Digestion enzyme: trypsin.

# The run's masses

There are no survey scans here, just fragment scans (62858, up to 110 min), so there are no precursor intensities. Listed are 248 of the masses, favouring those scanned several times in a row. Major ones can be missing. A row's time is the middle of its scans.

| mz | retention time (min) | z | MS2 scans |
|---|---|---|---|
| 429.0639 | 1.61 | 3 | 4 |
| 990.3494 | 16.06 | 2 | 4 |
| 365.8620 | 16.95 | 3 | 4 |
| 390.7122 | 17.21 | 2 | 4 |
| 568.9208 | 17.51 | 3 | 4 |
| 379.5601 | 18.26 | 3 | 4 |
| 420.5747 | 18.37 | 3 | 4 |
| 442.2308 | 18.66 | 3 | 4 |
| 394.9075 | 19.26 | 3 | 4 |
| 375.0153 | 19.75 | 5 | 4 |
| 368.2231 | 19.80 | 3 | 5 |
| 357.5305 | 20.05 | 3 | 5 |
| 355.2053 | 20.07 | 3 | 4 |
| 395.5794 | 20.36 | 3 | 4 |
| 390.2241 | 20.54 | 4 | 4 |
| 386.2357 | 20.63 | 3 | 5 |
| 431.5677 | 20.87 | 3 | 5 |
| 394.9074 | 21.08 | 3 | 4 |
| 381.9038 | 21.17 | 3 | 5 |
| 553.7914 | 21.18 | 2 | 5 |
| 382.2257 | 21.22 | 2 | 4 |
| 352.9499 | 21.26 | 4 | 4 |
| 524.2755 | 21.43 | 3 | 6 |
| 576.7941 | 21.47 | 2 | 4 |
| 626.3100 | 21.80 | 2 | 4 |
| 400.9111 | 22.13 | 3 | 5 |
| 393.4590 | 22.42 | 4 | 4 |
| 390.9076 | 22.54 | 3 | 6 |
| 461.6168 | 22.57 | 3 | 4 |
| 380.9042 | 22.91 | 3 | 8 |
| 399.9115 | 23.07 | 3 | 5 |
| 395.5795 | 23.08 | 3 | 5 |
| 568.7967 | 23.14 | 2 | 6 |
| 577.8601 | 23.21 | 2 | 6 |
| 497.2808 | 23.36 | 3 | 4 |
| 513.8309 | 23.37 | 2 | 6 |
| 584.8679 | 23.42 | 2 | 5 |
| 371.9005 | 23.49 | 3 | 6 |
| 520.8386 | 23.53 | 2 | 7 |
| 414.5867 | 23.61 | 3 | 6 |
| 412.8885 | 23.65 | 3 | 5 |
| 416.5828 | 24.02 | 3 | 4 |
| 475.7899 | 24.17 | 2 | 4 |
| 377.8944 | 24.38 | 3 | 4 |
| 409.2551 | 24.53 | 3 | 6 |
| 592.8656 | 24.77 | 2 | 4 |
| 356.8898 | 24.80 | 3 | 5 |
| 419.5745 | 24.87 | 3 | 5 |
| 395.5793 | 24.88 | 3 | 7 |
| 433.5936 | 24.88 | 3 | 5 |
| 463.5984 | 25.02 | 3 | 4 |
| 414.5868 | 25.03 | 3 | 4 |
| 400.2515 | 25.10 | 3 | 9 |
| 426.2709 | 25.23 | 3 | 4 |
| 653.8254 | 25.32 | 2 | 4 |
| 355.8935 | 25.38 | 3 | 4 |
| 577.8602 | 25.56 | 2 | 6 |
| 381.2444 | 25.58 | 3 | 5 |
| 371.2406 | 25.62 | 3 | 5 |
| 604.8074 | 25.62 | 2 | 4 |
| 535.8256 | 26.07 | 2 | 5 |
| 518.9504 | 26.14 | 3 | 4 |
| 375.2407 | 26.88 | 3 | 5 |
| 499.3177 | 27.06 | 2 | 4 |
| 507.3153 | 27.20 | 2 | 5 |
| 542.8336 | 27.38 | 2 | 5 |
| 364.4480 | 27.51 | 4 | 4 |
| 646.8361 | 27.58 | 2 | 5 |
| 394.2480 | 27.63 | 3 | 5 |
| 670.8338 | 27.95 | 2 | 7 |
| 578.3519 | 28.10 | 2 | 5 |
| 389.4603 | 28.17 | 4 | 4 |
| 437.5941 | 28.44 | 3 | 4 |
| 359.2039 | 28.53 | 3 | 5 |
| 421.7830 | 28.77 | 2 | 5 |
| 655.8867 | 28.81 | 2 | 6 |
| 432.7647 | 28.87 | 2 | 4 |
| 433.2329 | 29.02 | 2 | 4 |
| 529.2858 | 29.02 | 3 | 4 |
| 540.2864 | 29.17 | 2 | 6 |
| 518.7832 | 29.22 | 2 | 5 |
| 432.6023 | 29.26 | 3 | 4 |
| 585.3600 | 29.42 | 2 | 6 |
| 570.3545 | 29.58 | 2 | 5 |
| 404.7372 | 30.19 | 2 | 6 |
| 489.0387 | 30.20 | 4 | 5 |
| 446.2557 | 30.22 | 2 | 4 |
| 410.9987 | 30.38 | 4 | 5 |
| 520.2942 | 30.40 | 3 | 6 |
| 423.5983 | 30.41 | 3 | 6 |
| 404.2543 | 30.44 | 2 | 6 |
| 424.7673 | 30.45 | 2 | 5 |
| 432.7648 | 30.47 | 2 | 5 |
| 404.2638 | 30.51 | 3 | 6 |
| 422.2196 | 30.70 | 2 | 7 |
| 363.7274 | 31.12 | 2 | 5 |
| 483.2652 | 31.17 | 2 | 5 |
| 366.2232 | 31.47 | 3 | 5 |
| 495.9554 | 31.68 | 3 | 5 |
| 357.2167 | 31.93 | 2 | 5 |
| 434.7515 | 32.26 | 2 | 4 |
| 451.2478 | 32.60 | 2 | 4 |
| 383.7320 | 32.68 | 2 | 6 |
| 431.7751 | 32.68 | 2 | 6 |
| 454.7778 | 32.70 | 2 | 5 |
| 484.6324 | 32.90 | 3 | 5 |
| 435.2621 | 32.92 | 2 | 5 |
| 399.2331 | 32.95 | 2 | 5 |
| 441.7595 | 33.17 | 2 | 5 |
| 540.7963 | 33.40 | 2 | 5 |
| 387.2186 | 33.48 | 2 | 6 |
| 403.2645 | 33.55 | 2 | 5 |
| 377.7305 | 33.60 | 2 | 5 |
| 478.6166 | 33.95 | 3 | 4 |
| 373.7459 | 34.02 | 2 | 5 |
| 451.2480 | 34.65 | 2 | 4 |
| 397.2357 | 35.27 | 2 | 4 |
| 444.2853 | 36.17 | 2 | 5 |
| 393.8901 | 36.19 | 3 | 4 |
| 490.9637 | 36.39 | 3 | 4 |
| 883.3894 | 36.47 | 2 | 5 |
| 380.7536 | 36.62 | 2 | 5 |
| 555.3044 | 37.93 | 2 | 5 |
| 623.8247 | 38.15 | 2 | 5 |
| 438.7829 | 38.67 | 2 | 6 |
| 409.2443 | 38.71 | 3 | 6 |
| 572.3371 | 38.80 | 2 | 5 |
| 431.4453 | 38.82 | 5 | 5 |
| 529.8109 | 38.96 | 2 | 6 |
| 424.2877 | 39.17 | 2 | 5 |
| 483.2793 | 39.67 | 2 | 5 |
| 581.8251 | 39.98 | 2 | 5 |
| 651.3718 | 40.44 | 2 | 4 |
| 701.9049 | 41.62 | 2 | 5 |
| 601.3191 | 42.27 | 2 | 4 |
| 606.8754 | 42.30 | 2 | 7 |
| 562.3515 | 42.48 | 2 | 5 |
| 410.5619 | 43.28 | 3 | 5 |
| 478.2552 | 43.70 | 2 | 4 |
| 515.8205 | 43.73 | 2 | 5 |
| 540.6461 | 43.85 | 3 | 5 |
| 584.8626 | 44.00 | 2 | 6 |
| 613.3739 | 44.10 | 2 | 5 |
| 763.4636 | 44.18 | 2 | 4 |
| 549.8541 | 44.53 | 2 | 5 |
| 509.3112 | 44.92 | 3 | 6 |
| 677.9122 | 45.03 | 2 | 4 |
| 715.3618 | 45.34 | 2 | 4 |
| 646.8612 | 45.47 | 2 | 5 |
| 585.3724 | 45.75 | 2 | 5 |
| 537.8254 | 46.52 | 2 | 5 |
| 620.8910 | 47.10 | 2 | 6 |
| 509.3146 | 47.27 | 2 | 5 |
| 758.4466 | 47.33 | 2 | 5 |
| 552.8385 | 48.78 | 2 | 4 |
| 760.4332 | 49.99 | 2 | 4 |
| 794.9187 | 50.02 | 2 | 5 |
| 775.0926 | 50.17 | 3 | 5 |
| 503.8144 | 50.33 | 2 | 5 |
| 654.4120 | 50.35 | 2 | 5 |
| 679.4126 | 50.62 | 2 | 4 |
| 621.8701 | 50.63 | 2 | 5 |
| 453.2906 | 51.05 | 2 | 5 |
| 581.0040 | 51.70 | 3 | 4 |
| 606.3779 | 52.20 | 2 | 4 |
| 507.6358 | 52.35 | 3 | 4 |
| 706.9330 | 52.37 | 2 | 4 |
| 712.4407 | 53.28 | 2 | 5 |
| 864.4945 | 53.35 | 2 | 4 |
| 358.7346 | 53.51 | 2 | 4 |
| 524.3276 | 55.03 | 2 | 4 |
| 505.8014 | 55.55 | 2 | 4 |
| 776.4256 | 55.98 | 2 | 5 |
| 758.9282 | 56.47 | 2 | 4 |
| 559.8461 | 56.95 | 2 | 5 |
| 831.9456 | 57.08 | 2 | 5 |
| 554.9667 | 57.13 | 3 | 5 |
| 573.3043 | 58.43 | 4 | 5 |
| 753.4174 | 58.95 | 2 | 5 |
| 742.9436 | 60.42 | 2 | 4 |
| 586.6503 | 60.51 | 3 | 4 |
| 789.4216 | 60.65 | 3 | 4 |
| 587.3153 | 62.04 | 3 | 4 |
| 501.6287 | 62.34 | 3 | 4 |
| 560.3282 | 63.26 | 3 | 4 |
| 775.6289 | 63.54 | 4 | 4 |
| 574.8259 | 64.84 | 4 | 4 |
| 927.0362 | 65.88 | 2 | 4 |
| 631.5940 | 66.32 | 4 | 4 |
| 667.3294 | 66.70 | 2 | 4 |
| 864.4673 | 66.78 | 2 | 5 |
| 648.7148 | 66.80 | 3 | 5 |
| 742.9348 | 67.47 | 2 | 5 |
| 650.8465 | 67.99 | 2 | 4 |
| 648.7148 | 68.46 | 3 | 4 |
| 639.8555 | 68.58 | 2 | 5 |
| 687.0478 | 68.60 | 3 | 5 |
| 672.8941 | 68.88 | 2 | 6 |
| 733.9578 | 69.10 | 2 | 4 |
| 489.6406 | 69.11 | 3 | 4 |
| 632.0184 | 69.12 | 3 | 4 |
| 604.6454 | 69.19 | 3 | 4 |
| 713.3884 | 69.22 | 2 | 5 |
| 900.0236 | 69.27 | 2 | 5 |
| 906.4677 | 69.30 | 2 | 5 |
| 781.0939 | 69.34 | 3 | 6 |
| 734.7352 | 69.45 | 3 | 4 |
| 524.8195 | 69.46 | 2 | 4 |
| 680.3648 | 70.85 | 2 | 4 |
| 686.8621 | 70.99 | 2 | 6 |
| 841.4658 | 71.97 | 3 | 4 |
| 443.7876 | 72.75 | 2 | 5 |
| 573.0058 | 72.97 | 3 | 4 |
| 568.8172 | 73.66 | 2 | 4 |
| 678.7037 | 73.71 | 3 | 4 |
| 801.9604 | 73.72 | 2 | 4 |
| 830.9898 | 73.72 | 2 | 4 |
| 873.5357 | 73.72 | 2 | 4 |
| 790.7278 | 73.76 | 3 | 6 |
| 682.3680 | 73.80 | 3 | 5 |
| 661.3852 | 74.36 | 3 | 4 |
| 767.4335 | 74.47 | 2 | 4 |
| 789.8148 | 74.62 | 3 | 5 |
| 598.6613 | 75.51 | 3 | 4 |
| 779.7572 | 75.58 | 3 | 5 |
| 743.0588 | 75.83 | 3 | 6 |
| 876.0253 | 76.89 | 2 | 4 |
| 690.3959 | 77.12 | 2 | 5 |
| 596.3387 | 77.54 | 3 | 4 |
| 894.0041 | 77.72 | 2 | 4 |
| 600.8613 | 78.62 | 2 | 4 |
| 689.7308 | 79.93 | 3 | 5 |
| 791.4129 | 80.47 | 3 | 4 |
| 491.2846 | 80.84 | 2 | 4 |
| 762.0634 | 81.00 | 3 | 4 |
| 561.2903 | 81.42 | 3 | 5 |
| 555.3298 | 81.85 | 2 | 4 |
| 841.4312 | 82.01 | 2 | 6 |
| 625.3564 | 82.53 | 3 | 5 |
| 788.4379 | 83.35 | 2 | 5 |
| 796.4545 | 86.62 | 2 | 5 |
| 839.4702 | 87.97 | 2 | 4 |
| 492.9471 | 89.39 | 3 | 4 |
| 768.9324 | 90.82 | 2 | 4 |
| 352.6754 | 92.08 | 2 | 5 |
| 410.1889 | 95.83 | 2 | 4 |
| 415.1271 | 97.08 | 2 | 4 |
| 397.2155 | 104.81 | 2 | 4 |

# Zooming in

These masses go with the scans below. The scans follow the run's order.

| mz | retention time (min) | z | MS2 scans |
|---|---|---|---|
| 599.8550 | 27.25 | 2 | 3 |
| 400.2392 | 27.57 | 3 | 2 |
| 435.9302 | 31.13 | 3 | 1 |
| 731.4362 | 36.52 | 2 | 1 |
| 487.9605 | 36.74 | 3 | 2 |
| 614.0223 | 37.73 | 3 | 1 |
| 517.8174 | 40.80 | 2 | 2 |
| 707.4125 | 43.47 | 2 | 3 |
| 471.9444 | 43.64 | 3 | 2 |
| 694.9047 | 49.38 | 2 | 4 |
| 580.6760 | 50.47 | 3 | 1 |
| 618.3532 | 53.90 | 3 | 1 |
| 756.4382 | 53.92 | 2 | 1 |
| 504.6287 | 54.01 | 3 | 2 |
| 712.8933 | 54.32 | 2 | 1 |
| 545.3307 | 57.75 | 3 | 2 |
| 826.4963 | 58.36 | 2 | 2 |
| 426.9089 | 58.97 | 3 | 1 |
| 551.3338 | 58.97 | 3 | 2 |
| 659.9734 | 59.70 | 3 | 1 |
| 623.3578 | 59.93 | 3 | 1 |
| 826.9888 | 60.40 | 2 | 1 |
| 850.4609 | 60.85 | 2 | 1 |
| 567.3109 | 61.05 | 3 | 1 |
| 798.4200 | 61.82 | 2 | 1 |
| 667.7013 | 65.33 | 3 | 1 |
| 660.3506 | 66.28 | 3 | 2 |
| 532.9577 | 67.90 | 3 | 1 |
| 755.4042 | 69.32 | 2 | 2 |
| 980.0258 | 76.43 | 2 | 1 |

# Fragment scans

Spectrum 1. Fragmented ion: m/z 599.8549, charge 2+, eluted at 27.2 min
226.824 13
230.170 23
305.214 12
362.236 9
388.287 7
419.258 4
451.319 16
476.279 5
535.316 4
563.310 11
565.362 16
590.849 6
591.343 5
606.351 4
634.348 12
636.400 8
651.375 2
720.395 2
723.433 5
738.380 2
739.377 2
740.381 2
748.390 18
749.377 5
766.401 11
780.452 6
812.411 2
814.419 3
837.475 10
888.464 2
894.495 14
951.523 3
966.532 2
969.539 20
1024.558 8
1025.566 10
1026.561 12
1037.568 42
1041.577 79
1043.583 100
What each peak is:
* 451.319 = y1
* 565.362 = y2
* 636.400 = y3
* 723.433 = y4
* 780.452 = y5
* 837.475 = y6
* 362.236 = b1
* 419.258 = b2
* 476.279 = b3
* 563.310 = b4
* 634.348 = b5
* 748.390 = b6
* 535.316 = a4
* 606.351 = a5
* 720.395 = a6
* 590.849 = precursor-H2O^2
* 591.343 = precursor-NH3^2
* 305.214 = tag ion
Ranking:
1. [TMTpro]-GGGSANK[TMTpro] 0.99

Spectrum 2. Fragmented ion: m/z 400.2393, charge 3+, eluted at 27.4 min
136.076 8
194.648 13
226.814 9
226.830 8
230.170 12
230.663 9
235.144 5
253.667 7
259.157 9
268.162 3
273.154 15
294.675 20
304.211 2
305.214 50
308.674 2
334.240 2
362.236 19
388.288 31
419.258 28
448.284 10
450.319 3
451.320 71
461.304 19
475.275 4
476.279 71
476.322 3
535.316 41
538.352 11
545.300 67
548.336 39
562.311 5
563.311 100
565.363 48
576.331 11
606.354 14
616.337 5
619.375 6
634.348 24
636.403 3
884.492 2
The same neutral mass as scan 1, at another charge and at about the same time. Shared peaks include scan 1's b1, b2, b3, b4, b5, y1, y2 and y3.
What each peak is:
* 451.320 = y1
* 565.363 = y2
* 636.403 = y3
* 362.236 = b1
* 419.258 = b2
* 476.279 = b3
* 563.311 = b4
* 634.348 = b5
* 548.336 = y2-NH3
* 619.375 = y3-NH3
* 545.300 = b4-H2O
* 616.337 = b5-H2O
* 334.240 = a1
* 448.284 = a3
* 535.316 = a4
* 606.354 = a5
* 305.214 = tag ion
Ranking:
1. [TMTpro]-GGGSANK[TMTpro] 0.99

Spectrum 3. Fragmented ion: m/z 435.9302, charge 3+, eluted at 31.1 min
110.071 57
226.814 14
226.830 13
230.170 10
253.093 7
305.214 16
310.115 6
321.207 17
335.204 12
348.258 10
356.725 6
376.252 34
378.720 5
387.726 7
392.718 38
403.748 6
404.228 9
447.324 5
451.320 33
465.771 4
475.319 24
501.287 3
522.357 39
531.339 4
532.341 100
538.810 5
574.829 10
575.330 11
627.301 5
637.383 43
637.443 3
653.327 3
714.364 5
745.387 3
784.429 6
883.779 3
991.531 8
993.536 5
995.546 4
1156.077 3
What each peak is:
* 451.320 = y1
* 522.357 = y2
* 637.383 = y3
* 387.726 = y4^2
* 465.771 = y6^2
* 376.252 = b1
* 475.319 = b2
* 532.341 = b3
* 335.204 = b4^2
* 784.429 = b5
* 392.718 = b5^2
* 378.720 = y4-H2O^2
* 348.258 = a1
* 447.324 = a2
* 253.093 = internal-HD
* 310.115 = internal-GHD
* 110.071 = imm. H
* 305.214 = tag ion
Ranking:
1. [TMTpro]-AVGHDAK[TMTpro] 0.99

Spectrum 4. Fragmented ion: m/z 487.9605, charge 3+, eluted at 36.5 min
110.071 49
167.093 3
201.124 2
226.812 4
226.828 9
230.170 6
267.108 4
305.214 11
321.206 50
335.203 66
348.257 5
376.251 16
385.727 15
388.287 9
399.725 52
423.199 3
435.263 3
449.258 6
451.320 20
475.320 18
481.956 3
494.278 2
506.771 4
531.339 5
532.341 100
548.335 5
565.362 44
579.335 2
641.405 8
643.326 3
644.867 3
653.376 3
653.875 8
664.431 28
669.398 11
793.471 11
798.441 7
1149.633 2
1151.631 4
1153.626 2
What each peak is:
* 451.320 = y1
* 565.362 = y2
* 664.431 = y3
* 793.471 = y4
* 494.278 = y6^2
* 376.251 = b1
* 475.320 = b2
* 532.341 = b3
* 669.398 = b4
* 335.203 = b4^2
* 798.441 = b5
* 399.725 = b5^2
* 449.258 = b6^2
* 548.335 = y2-NH3
* 348.257 = a1
* 641.405 = a4
* 481.956 = precursor-H2O^3
* 267.108 = internal-HE
* 423.199 = internal-VGHE
* 110.071 = imm. H
* 305.214 = tag ion
Ranking:
1. [TMTpro]-AVGHEVNK[TMTpro] 0.99

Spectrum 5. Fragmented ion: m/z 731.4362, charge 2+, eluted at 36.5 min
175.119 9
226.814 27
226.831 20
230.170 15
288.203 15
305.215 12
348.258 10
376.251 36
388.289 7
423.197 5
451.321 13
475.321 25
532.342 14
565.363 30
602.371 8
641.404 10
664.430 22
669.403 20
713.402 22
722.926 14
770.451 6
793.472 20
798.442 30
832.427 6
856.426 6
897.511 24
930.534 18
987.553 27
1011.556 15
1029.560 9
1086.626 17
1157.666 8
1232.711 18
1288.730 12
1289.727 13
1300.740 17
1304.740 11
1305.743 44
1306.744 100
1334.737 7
Same neutral mass as scan 4, in a different charge state and at about the same time. Shared peaks include that scan's b2, b3, b4, b5, y1, y2, y3 and y4.
What each peak is:
* 451.321 = y1
* 565.363 = y2
* 664.430 = y3
* 793.472 = y4
* 930.534 = y5
* 987.553 = y6
* 1086.626 = y7
* 376.251 = b1
* 475.321 = b2
* 532.342 = b3
* 669.403 = b4
* 798.442 = b5
* 897.511 = b6
* 1011.556 = b7
* 348.258 = a1
* 641.404 = a4
* 770.451 = a5
* 722.926 = precursor-NH3^2
* 423.197 = internal-VGHE
* 305.215 = tag ion
Ranking:
1. [TMTpro]-AVGHEVNK[TMTpro] 0.99

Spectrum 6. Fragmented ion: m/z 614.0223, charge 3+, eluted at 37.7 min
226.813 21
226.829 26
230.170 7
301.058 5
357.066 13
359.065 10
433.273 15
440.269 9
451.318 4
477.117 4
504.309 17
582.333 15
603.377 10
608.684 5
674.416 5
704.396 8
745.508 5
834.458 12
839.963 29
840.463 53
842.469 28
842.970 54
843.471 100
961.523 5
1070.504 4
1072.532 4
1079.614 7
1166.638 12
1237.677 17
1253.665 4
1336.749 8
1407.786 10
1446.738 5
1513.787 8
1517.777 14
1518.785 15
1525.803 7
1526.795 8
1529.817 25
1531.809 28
What each peak is:
* 440.269 = y5^2
* 1079.614 = y7
* 1166.638 = y8
* 1237.677 = y9
* 1336.749 = y10
* 1407.786 = y11
* 704.396 = y11^2
* 433.273 = b1
* 504.309 = b2
* 603.377 = b3
* 674.416 = b4
* 961.523 = b7
Ranking:
1. [TMTpro]-QAVASAENSAK[TMTpro]R 0.99

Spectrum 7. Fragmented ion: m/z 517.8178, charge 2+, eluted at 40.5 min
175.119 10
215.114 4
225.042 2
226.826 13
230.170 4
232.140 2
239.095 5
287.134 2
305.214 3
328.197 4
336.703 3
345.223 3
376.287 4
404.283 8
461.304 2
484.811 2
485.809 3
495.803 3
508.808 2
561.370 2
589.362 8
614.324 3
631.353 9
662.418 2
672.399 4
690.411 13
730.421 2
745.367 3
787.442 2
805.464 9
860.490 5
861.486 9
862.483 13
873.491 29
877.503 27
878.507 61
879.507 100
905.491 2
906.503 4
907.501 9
What each peak is:
* 175.119 = y1
* 232.140 = y2
* 345.223 = y3
* 631.353 = y6
* 404.283 = b1
* 461.304 = b2
* 589.362 = b3
* 690.411 = b4
* 215.114 = y2-NH3
* 328.197 = y3-NH3
* 614.324 = y6-NH3
* 672.399 = b4-H2O
* 376.287 = a1
* 561.370 = a3
* 662.418 = a4
* 508.808 = precursor-H2O^2
* 305.214 = tag ion
Ranking:
1. [TMTpro]-VGQTLGR 0.99

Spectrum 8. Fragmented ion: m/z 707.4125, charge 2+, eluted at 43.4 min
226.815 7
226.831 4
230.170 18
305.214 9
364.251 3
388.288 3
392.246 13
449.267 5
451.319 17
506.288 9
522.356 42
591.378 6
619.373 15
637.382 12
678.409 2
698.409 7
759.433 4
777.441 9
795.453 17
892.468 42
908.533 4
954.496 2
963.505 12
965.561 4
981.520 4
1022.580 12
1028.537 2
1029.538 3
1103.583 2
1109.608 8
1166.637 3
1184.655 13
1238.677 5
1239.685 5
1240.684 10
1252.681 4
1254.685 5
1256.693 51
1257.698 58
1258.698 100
What each peak is:
* 451.319 = y1
* 522.356 = y2
* 637.382 = y3
* 795.453 = y5
* 908.533 = y6
* 965.561 = y7
* 1022.580 = y8
* 392.246 = b1
* 449.267 = b2
* 506.288 = b3
* 619.373 = b4
* 777.441 = b6
* 892.468 = b7
* 963.505 = b8
* 759.433 = b6-H2O
* 364.251 = a1
* 591.378 = a4
* 698.409 = precursor-H2O^2
* 305.214 = tag ion
Ranking:
1. [TMTpro]-SGGLSADAK[TMTpro] 0.99

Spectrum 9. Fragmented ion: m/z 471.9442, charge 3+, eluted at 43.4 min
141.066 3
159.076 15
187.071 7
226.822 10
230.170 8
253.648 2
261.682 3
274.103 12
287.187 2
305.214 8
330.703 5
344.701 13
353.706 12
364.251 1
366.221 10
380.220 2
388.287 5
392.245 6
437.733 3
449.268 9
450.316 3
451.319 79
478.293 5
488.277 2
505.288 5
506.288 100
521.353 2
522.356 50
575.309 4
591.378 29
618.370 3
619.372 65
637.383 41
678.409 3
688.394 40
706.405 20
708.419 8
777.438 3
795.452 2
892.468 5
Same neutral mass as scan 8, in a different charge state and at about the same time. Recurring here: that scan's b3, b4, b6, b7, y1, y2, y3 and y5.
What each peak is:
* 451.319 = y1
* 522.356 = y2
* 261.682 = y2^2
* 637.383 = y3
* 708.419 = y4
* 795.452 = y5
* 392.245 = b1
* 449.268 = b2
* 506.288 = b3
* 619.372 = b4
* 706.405 = b5
* 777.438 = b6
* 892.468 = b7
* 488.277 = b3-H2O
* 688.394 = b5-H2O
* 364.251 = a1
* 478.293 = a3
* 591.378 = a4
* 678.409 = a5
* 141.066 = internal-SA-H2O
* 159.076 = internal-SA
* 187.071 = internal-AD
* 274.103 = internal-SAD
* 305.214 = tag ion
Ranking:
1. [TMTpro]-SGGLSADAK[TMTpro] 0.99

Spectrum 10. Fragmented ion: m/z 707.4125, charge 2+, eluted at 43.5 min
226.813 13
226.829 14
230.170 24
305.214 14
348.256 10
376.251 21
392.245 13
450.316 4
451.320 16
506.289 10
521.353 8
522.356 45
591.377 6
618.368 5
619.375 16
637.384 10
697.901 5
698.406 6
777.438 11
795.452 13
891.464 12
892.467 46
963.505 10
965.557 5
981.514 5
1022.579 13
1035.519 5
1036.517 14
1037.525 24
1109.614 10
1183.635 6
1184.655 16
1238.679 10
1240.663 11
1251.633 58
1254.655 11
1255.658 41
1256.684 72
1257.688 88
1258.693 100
The same precursor as scan 8 and at about the same time. Recurring here: scan 8's b7, b8, y1, y2, y3, y5, y7 and y8.
What each peak is:
* 451.320 = y1
* 522.356 = y2
* 637.384 = y3
* 795.452 = y5
* 965.557 = y7
* 1022.579 = y8
* 392.245 = b1
* 506.289 = b3
* 619.375 = b4
* 777.438 = b6
* 892.467 = b7
* 963.505 = b8
* 591.377 = a4
* 698.406 = precursor-H2O^2
* 305.214 = tag ion
Ranking:
1. [TMTpro]-SGGLSADAK[TMTpro] 0.99

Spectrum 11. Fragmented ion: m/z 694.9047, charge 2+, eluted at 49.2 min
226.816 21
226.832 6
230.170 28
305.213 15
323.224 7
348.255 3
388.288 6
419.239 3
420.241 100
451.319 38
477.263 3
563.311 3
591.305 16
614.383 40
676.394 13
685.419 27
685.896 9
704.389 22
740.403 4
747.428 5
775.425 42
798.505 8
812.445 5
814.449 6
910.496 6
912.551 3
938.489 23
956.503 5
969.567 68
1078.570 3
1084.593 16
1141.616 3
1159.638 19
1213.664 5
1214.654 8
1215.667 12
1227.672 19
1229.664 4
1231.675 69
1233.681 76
What each peak is:
* 451.319 = y1
* 614.383 = y2
* 685.419 = y3
* 798.505 = y4
* 912.551 = y5
* 969.567 = y6
* 420.241 = b1
* 477.263 = b2
* 591.305 = b3
* 704.389 = b4
* 775.425 = b5
* 938.489 = b6
* 563.311 = a3
* 676.394 = a4
* 747.428 = a5
* 910.496 = a6
* 685.896 = precursor-H2O^2
* 305.213 = tag ion
Ranking:
1. [TMTpro]-N[Deamidated]GNLAYK[TMTpro] 0.99

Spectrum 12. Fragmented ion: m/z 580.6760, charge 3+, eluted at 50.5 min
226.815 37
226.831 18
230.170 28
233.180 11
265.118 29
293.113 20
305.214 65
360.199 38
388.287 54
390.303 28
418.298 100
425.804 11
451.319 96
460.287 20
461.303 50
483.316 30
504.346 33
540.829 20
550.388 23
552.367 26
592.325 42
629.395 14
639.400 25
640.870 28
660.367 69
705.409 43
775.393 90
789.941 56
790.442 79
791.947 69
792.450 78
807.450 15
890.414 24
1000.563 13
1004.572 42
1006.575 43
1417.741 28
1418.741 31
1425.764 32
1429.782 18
What each peak is:
* 460.287 = y4
* 660.367 = y6
* 775.393 = y7
* 890.414 = y8
* 418.298 = b1
* 425.804 = b2^2
* 483.316 = b3^2
* 540.829 = b4^2
* 640.870 = b6^2
* 390.303 = a1
* 305.214 = tag ion
Ranking:
1. [TMTpro]-IK[TMTpro]N[Deamidated]DAELTAR 0.99

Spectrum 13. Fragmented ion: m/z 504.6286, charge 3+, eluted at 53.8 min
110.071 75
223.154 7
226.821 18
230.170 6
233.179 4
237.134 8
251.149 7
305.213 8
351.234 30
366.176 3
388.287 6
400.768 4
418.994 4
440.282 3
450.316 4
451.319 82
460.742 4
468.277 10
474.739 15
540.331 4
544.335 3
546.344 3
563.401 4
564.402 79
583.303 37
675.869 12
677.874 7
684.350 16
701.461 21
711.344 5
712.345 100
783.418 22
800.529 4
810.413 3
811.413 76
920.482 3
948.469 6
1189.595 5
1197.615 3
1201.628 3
What each peak is:
* 451.319 = y1
* 564.402 = y2
* 701.461 = y3
* 351.234 = y3^2
* 800.529 = y4
* 400.768 = y4^2
* 468.277 = b1
* 583.303 = b2
* 712.345 = b3
* 811.413 = b4
* 948.469 = b5
* 474.739 = b5^2
* 440.282 = a1
* 684.350 = a3
* 783.418 = a4
* 920.482 = a5
* 223.154 = internal-HL-CO
* 237.134 = internal-VH
* 251.149 = internal-HL
* 366.176 = internal-EVH
* 110.071 = imm. H
* 305.213 = tag ion
Ranking:
1. [TMTpro]-YDEVHLK[TMTpro] 0.99

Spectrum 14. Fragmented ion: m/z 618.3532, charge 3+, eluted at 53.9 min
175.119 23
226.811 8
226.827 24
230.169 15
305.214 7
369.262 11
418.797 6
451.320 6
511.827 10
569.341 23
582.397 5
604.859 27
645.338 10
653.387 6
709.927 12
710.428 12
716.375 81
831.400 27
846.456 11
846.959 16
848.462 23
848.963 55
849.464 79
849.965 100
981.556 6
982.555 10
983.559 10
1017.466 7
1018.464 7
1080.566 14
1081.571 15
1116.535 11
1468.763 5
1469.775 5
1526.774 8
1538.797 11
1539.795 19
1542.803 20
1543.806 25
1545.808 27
What each peak is:
* 175.119 = y1
* 645.338 = y5
* 716.375 = y6
* 831.400 = y7
* 1017.466 = y9
* 1116.535 = y10
* 369.262 = b1^2
* 418.797 = b2^2
* 511.827 = b4^2
* 569.341 = b5^2
* 604.859 = b6^2
* 653.387 = b7^2
* 709.927 = b8^2
* 305.214 = tag ion
* 710.428 = b8^2 isotope
* 1018.464 = y9 isotope
Ranking:
1. [TMTpro]-K[TMTpro]VADDAPLMER 0.99

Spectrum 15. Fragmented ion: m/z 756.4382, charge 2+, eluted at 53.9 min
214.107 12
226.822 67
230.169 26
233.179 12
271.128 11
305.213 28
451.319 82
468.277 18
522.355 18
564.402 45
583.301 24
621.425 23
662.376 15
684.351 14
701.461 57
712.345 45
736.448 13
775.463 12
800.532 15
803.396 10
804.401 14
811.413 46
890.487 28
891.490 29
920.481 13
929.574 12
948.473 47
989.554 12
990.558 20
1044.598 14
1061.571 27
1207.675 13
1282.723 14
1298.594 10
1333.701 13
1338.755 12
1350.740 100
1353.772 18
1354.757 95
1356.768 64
The same neutral mass as scan 13, at another charge and at about the same time. The peaks in common include that scan's b2, b3, b4, b5, y1, y2, y3 and y4.
What each peak is:
* 451.319 = y1
* 564.402 = y2
* 701.461 = y3
* 800.532 = y4
* 929.574 = y5
* 1044.598 = y6
* 468.277 = b1
* 583.301 = b2
* 712.345 = b3
* 811.413 = b4
* 948.473 = b5
* 684.351 = a3
* 920.481 = a5
* 305.213 = tag ion
Ranking:
1. [TMTpro]-YDEVHLK[TMTpro] 0.99
Likely interfering peptide: [TMTpro]-GQTALDVAK[TMTpro] [z=2] - y2 522.355, y3 621.425, b4 662.376, y4 736.448, b5 775.463, b6 890.487, b7 989.554

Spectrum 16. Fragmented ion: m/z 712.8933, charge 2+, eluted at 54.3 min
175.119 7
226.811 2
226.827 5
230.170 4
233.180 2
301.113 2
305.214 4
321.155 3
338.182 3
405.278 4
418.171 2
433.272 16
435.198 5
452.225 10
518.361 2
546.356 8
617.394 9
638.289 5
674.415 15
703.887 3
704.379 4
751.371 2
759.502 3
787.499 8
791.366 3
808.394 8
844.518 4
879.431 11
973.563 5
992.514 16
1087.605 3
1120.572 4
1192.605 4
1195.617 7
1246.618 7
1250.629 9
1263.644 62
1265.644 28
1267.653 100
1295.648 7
What each peak is:
* 175.119 = y1
* 338.182 = y2
* 452.225 = y3
* 638.289 = y5
* 751.371 = y6
* 808.394 = y7
* 879.431 = y8
* 992.514 = y9
* 433.272 = b1
* 546.356 = b2
* 617.394 = b3
* 674.415 = b4
* 787.499 = b5
* 844.518 = b6
* 973.563 = b7
* 1087.605 = b8
* 321.155 = y2-NH3
* 435.198 = y3-NH3
* 791.366 = y7-NH3
* 405.278 = a1
* 518.361 = a2
* 759.502 = a5
* 703.887 = precursor-H2O^2
* 704.379 = precursor-NH3^2
* 301.113 = internal-GEN
* 305.214 = tag ion
Ranking:
1. [TMTpro]-QLAGIGENYR 0.99

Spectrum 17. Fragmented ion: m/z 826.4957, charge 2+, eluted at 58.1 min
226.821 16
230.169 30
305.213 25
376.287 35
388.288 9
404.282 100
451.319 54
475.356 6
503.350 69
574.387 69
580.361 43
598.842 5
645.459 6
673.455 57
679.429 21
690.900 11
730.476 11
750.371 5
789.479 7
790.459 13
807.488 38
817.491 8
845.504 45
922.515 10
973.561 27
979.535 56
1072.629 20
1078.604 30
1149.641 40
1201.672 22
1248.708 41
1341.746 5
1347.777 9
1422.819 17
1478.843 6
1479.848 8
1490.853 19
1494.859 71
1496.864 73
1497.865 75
What each peak is:
* 451.319 = y1
* 580.361 = y2
* 679.429 = y3
* 807.488 = y4
* 922.515 = y5
* 979.535 = y6
* 1078.604 = y7
* 1149.641 = y8
* 1248.708 = y9
* 404.282 = b1
* 503.350 = b2
* 574.387 = b3
* 673.455 = b4
* 730.476 = b5
* 845.504 = b6
* 973.561 = b7
* 1072.629 = b8
* 1201.672 = b9
* 789.479 = y4-H2O
* 790.459 = y4-NH3
* 376.287 = a1
* 475.356 = a2
* 645.459 = a4
* 817.491 = precursor-H2O^2
* 305.213 = tag ion
Ranking:
1. [TMTpro]-VVAVGDQVEK[TMTpro] 0.99

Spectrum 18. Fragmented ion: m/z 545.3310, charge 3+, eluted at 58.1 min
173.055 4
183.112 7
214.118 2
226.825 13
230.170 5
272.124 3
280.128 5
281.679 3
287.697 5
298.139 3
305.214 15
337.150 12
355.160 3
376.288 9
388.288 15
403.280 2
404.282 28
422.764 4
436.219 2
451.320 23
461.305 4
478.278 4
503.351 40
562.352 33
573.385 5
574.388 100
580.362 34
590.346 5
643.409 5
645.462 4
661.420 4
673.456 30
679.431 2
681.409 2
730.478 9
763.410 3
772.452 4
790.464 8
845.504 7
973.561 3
Compared with scan 17, this peptide measures about 18.01 Da lighter. Recurring here: scan 17's b1, b2, b3, b4, b5, b6, b7 and y1. Shifted by that mass: scan 17's y2 to 562.352, y3 to 661.420.
What each peak is:
* 451.320 = y1
* 562.352 = y2
* 281.679 = y2^2
* 661.420 = y3
* 404.282 = b1
* 503.351 = b2
* 574.388 = b3
* 673.456 = b4
* 730.478 = b5
* 845.504 = b6
* 973.561 = b7
* 643.409 = y3-H2O
* 772.452 = y4-NH3
* 376.288 = a1
* 645.462 = a4
* 173.055 = internal-GD
* 272.124 = internal-VGD
* 305.214 = tag ion
Ranking:
1. [TMTpro]-VVAVGDQVE[Dehydrated]K[TMTpro] 0.60
2. [TMTpro]-VVAVGD[Dehydrated]QVEK[TMTpro] 0.15
These differ only in where the modification sits.

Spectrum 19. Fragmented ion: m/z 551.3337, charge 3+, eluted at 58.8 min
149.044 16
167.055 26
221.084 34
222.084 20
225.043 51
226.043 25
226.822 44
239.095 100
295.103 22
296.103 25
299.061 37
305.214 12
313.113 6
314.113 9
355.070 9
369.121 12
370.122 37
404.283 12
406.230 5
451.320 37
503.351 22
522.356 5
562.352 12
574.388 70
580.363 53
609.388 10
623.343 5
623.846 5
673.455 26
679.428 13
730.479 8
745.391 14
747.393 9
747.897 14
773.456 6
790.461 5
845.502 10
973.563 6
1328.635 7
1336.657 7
The same neutral mass as scan 17, in a different charge state. Shared peaks include that scan's b3, b4, b5, b6, b7, y1, y2 and y3.
What each peak is:
* 451.320 = y1
* 580.363 = y2
* 679.428 = y3
* 404.283 = b1
* 503.351 = b2
* 574.388 = b3
* 673.455 = b4
* 730.479 = b5
* 845.502 = b6
* 973.563 = b7
* 562.352 = y2-H2O
* 790.461 = y4-NH3
* 305.214 = tag ion
Ranking:
1. [TMTpro]-VVAVGDQVEK[TMTpro] 0.99

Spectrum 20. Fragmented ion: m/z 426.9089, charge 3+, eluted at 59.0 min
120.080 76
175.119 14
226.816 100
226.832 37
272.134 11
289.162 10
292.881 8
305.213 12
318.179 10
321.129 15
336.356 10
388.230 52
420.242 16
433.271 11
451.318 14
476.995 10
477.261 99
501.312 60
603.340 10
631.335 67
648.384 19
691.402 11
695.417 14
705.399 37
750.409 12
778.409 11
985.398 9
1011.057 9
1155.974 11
What each peak is:
* 175.119 = y1
* 289.162 = y2
* 388.230 = y3
* 501.312 = y4
* 648.384 = y5
* 705.399 = y6
* 420.242 = b1
* 477.261 = b2
* 631.335 = b4
* 778.409 = b5
* 272.134 = y2-NH3
* 603.340 = a4
* 750.409 = a5
* 318.179 = internal-GFL
* 120.080 = imm. F
* 305.213 = tag ion
Ranking:
1. [TMTpro]-DGPGFLVNR 0.99

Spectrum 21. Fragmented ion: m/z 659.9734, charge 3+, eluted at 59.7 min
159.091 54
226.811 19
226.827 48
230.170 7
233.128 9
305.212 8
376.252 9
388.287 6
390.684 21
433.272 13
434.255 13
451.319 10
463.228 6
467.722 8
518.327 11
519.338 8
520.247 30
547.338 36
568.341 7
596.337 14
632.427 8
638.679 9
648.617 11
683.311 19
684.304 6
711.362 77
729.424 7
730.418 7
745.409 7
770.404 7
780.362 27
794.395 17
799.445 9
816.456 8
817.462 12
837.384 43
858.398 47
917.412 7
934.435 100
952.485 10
What each peak is:
* 463.228 = y5
* 520.247 = y6
* 683.311 = y7
* 780.362 = y8
* 390.684 = y8^2
* 837.384 = y9
* 934.435 = y10
* 467.722 = y10^2
* 376.252 = b1
* 433.272 = b2
* 596.337 = b3
* 711.362 = b4
* 858.398 = b5
* 917.412 = y10-NH3
* 794.395 = b5-CH4SO
* 568.341 = a3
* 159.091 = imm. W
* 305.212 = tag ion
Ranking:
1. [TMTpro]-AGYDM[Oxidation]WPGPYGSGGSR 0.99

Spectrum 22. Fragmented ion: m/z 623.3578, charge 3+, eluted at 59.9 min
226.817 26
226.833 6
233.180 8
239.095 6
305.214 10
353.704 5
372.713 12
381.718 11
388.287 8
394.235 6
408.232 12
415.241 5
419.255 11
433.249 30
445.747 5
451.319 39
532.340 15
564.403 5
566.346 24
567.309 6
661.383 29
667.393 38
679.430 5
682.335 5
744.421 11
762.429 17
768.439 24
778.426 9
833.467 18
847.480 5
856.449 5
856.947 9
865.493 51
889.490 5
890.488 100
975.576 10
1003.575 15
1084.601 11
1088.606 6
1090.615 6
What each peak is:
* 451.319 = y1
* 566.346 = y2
* 667.393 = y3
* 768.439 = y4
* 865.493 = y5
* 433.249 = y5^2
* 419.255 = b1
* 532.340 = b2
* 661.383 = b3
* 762.429 = b4
* 833.467 = b5
* 890.488 = b6
* 1003.575 = b7
* 847.480 = y5-H2O
* 744.421 = b4-H2O
* 975.576 = a7
* 305.214 = tag ion
Ranking:
1. [TMTpro]-NLETAGIPTTDK[TMTpro] 0.99

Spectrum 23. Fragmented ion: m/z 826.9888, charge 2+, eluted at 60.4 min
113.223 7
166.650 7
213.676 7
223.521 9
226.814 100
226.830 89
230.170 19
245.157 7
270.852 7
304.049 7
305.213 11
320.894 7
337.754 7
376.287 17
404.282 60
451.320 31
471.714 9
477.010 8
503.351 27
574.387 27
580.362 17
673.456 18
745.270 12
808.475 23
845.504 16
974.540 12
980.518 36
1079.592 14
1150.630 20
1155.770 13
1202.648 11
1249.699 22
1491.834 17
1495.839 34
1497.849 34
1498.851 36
Compared with scan 19, the neutral mass is about 0.98 Da heavier. Recurring here: scan 19's b1, b2, b3, b4, b6, y1 and y2. Shifted by that mass: that scan's b7 to 974.540.
What each peak is:
* 451.320 = y1
* 580.362 = y2
* 808.475 = y4
* 980.518 = y6
* 1079.592 = y7
* 1150.630 = y8
* 1249.699 = y9
* 404.282 = b1
* 503.351 = b2
* 574.387 = b3
* 673.456 = b4
* 845.504 = b6
* 974.540 = b7
* 1202.648 = b9
* 376.287 = a1
* 305.213 = tag ion
Ranking:
1. [TMTpro]-VVAVGDQ[Deamidated]VEK[TMTpro] 0.99

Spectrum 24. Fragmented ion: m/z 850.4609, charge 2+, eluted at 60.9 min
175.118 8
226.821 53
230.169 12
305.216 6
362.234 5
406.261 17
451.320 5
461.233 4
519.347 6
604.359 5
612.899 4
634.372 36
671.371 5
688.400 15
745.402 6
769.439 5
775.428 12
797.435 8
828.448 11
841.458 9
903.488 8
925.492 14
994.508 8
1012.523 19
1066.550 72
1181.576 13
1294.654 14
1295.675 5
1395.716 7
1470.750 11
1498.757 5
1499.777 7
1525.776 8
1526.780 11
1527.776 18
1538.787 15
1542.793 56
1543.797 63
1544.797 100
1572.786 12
What each peak is:
* 175.118 = y1
* 688.400 = y6
* 775.428 = y7
* 903.488 = y8
* 1066.550 = y9
* 1181.576 = y10
* 1294.654 = y11
* 406.261 = b1
* 519.347 = b2
* 634.372 = b3
* 797.435 = b4
* 925.492 = b5
* 1012.523 = b6
* 461.233 = y4-NH3
* 671.371 = y6-NH3
* 994.508 = b6-H2O
* 769.439 = a4
* 841.458 = precursor-H2O^2
* 305.216 = tag ion
Ranking:
1. [TMTpro]-TLDYQSPLTTTR 0.99

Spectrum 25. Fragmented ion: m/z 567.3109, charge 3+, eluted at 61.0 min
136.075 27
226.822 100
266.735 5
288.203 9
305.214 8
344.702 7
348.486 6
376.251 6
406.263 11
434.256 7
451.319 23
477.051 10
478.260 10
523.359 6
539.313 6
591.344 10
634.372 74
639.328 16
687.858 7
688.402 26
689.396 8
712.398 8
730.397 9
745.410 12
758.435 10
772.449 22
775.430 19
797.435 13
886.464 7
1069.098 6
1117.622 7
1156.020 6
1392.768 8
Same neutral mass as scan 24, in a different charge state and at about the same time. Recurring here: scan 24's b1, b3, b4, y6 and y7.
What each peak is:
* 478.260 = y4
* 591.344 = y5
* 688.402 = y6
* 344.702 = y6^2
* 775.430 = y7
* 406.263 = b1
* 634.372 = b3
* 797.435 = b4
* 886.464 = y8-NH3
* 136.075 = imm. Y
* 305.214 = tag ion
Ranking:
1. [TMTpro]-TLDYQSPLTTTR 0.99

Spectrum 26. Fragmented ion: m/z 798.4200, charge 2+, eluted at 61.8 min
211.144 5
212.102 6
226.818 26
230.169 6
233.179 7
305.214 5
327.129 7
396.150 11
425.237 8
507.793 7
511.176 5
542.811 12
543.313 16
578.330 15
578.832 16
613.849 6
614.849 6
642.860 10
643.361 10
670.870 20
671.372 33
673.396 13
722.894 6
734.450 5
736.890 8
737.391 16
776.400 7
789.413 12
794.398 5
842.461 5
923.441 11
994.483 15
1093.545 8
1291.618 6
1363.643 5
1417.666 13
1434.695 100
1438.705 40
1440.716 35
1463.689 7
What each peak is:
* 673.396 = y6
* 794.398 = b5
* 923.441 = b6
* 994.483 = b7
* 1093.545 = b8
* 789.413 = precursor-H2O^2
* 305.214 = tag ion
Ranking:
1. [TMTpro]-SAD[Dehydrated]FSEAVQTVR 0.15
2. [TMTpro]-SADFS[Dehydrated]EAVQTVR 0.10
3. [TMTpro]-S[Dehydrated]ADFSEAVQTVR 0.10
These differ only in where the modification sits.

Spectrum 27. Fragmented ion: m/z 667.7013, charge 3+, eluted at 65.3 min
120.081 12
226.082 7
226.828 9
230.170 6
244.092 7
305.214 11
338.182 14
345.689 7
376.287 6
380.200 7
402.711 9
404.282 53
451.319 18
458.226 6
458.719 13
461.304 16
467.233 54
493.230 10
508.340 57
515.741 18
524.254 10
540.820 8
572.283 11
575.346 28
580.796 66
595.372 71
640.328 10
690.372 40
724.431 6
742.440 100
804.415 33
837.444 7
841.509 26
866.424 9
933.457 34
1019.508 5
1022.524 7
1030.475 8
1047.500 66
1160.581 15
What each peak is:
* 451.319 = y1
* 508.340 = y2
* 595.372 = y3
* 742.440 = y4
* 841.509 = y5
* 404.282 = b1
* 461.304 = b2
* 575.346 = b3
* 690.372 = b4
* 804.415 = b5
* 933.457 = b6
* 1047.500 = b7
* 1160.581 = b8
* 724.431 = y4-H2O
* 1030.475 = b7-NH3
* 376.287 = a1
* 1019.508 = a7
* 226.082 = internal-NE-H2O
* 244.092 = internal-NE
* 120.081 = imm. F
* 305.214 = tag ion
Ranking:
1. [TMTpro]-VGNDNENLVFSGK[TMTpro] 0.99

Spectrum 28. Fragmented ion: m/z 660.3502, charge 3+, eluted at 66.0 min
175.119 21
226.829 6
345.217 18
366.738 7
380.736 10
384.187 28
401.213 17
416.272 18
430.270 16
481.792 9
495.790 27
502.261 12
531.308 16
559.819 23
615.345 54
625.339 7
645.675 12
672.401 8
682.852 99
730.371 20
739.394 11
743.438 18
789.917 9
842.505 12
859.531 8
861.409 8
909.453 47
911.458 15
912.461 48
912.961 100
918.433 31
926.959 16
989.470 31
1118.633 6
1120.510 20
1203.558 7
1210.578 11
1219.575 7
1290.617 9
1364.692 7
What each peak is:
* 175.119 = y1
* 401.213 = y3
* 502.261 = y4
* 615.345 = y5
* 730.371 = y6
* 861.409 = y7
* 918.433 = y8
* 989.470 = y9
* 1120.510 = y10
* 1219.575 = y11
* 1290.617 = y12
* 345.217 = b3^2
* 380.736 = b4^2
* 859.531 = b5
* 430.270 = b5^2
* 495.790 = b6^2
* 531.308 = b7^2
* 1118.633 = b8
* 559.819 = b8^2
* 625.339 = b9^2
* 1364.692 = b10
* 682.852 = b10^2
* 739.394 = b11^2
* 789.917 = b12^2
* 384.187 = y3-NH3
* 672.401 = b3-NH3
* 743.438 = b4-NH3
* 842.505 = b5-NH3
Ranking:
1. [TMTpro]-RVEAVMAGMDITPER 0.99

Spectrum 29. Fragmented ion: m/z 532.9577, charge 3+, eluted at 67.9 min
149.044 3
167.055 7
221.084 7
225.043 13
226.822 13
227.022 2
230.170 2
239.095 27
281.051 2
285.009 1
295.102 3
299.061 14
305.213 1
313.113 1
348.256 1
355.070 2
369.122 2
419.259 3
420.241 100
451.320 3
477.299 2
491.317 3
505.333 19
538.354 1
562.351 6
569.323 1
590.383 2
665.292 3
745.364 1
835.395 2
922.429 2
What each peak is:
* 665.292 = y5
* 835.395 = y7
* 922.429 = y8
* 491.317 = b2
* 562.351 = b3
* 305.213 = tag ion
Ranking:
1. [TMTpro]-SVAISGLTEMER 0.90

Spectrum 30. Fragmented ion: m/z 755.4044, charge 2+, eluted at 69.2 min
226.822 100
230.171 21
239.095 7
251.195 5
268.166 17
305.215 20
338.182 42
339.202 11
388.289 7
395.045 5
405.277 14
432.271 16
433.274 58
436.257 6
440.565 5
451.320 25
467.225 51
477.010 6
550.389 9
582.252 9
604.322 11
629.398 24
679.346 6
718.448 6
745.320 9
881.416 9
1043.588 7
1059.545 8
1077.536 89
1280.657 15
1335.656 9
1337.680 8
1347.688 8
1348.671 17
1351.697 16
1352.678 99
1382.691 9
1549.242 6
What each peak is:
* 338.182 = y2
* 467.225 = y3
* 582.252 = y4
* 881.416 = y6
* 1077.536 = y8
* 433.274 = b1
* 629.398 = b3
* 1043.588 = b6
* 405.277 = a1
* 305.215 = tag ion
Ranking:
1. [TMTpro]-QPVWLDEYR 0.98

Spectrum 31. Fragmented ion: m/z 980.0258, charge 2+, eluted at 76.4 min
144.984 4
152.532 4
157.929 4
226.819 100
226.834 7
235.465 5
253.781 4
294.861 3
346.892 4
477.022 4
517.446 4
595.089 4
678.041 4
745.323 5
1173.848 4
What each peak is: none made
Ranking: no confident match

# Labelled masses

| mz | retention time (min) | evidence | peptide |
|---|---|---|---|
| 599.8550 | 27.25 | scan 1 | [TMTpro]-GGGSANK[TMTpro] |
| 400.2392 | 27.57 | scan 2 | [TMTpro]-GGGSANK[TMTpro] |
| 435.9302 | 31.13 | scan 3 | [TMTpro]-AVGHDAK[TMTpro] |
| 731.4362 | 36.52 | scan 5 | [TMTpro]-AVGHEVNK[TMTpro] |
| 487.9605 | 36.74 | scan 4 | [TMTpro]-AVGHEVNK[TMTpro] |
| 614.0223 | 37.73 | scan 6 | [TMTpro]-QAVASAENSAK[TMTpro]R |
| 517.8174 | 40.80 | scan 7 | [TMTpro]-VGQTLGR |
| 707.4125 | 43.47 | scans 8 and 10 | [TMTpro]-SGGLSADAK[TMTpro] |
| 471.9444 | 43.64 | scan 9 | [TMTpro]-SGGLSADAK[TMTpro] |
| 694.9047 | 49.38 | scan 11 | [TMTpro]-N[Deamidated]GNLAYK[TMTpro] |
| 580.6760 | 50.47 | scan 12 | [TMTpro]-IK[TMTpro]N[Deamidated]DAELTAR |
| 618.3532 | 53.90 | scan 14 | [TMTpro]-K[TMTpro]VADDAPLMER |
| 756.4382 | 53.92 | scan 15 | [TMTpro]-YDEVHLK[TMTpro] |
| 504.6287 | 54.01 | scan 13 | [TMTpro]-YDEVHLK[TMTpro] |
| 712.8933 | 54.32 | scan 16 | [TMTpro]-QLAGIGENYR |
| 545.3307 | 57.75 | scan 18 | [TMTpro]-VVAVGDQVE[Dehydrated]K[TMTpro] (uncertain) |
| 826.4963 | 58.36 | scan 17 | [TMTpro]-VVAVGDQVEK[TMTpro] |
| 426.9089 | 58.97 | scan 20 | [TMTpro]-DGPGFLVNR |
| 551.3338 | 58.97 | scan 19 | [TMTpro]-VVAVGDQVEK[TMTpro] |
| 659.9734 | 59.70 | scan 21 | [TMTpro]-AGYDM[Oxidation]WPGPYGSGGSR |
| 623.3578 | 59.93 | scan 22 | [TMTpro]-NLETAGIPTTDK[TMTpro] |
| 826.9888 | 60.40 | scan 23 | [TMTpro]-VVAVGDQ[Deamidated]VEK[TMTpro] |
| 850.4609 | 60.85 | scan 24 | [TMTpro]-TLDYQSPLTTTR |
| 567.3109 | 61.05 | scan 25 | [TMTpro]-TLDYQSPLTTTR |
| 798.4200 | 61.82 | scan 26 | [TMTpro]-SAD[Dehydrated]FSEAVQTVR (only a guess) |
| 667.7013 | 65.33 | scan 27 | [TMTpro]-VGNDNENLVFSGK[TMTpro] |
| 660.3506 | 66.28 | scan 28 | [TMTpro]-RVEAVMAGMDITPER |
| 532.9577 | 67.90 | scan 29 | [TMTpro]-SVAISGLTEMER |
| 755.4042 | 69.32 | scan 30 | [TMTpro]-QPVWLDEYR |
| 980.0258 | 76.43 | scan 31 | not assigned |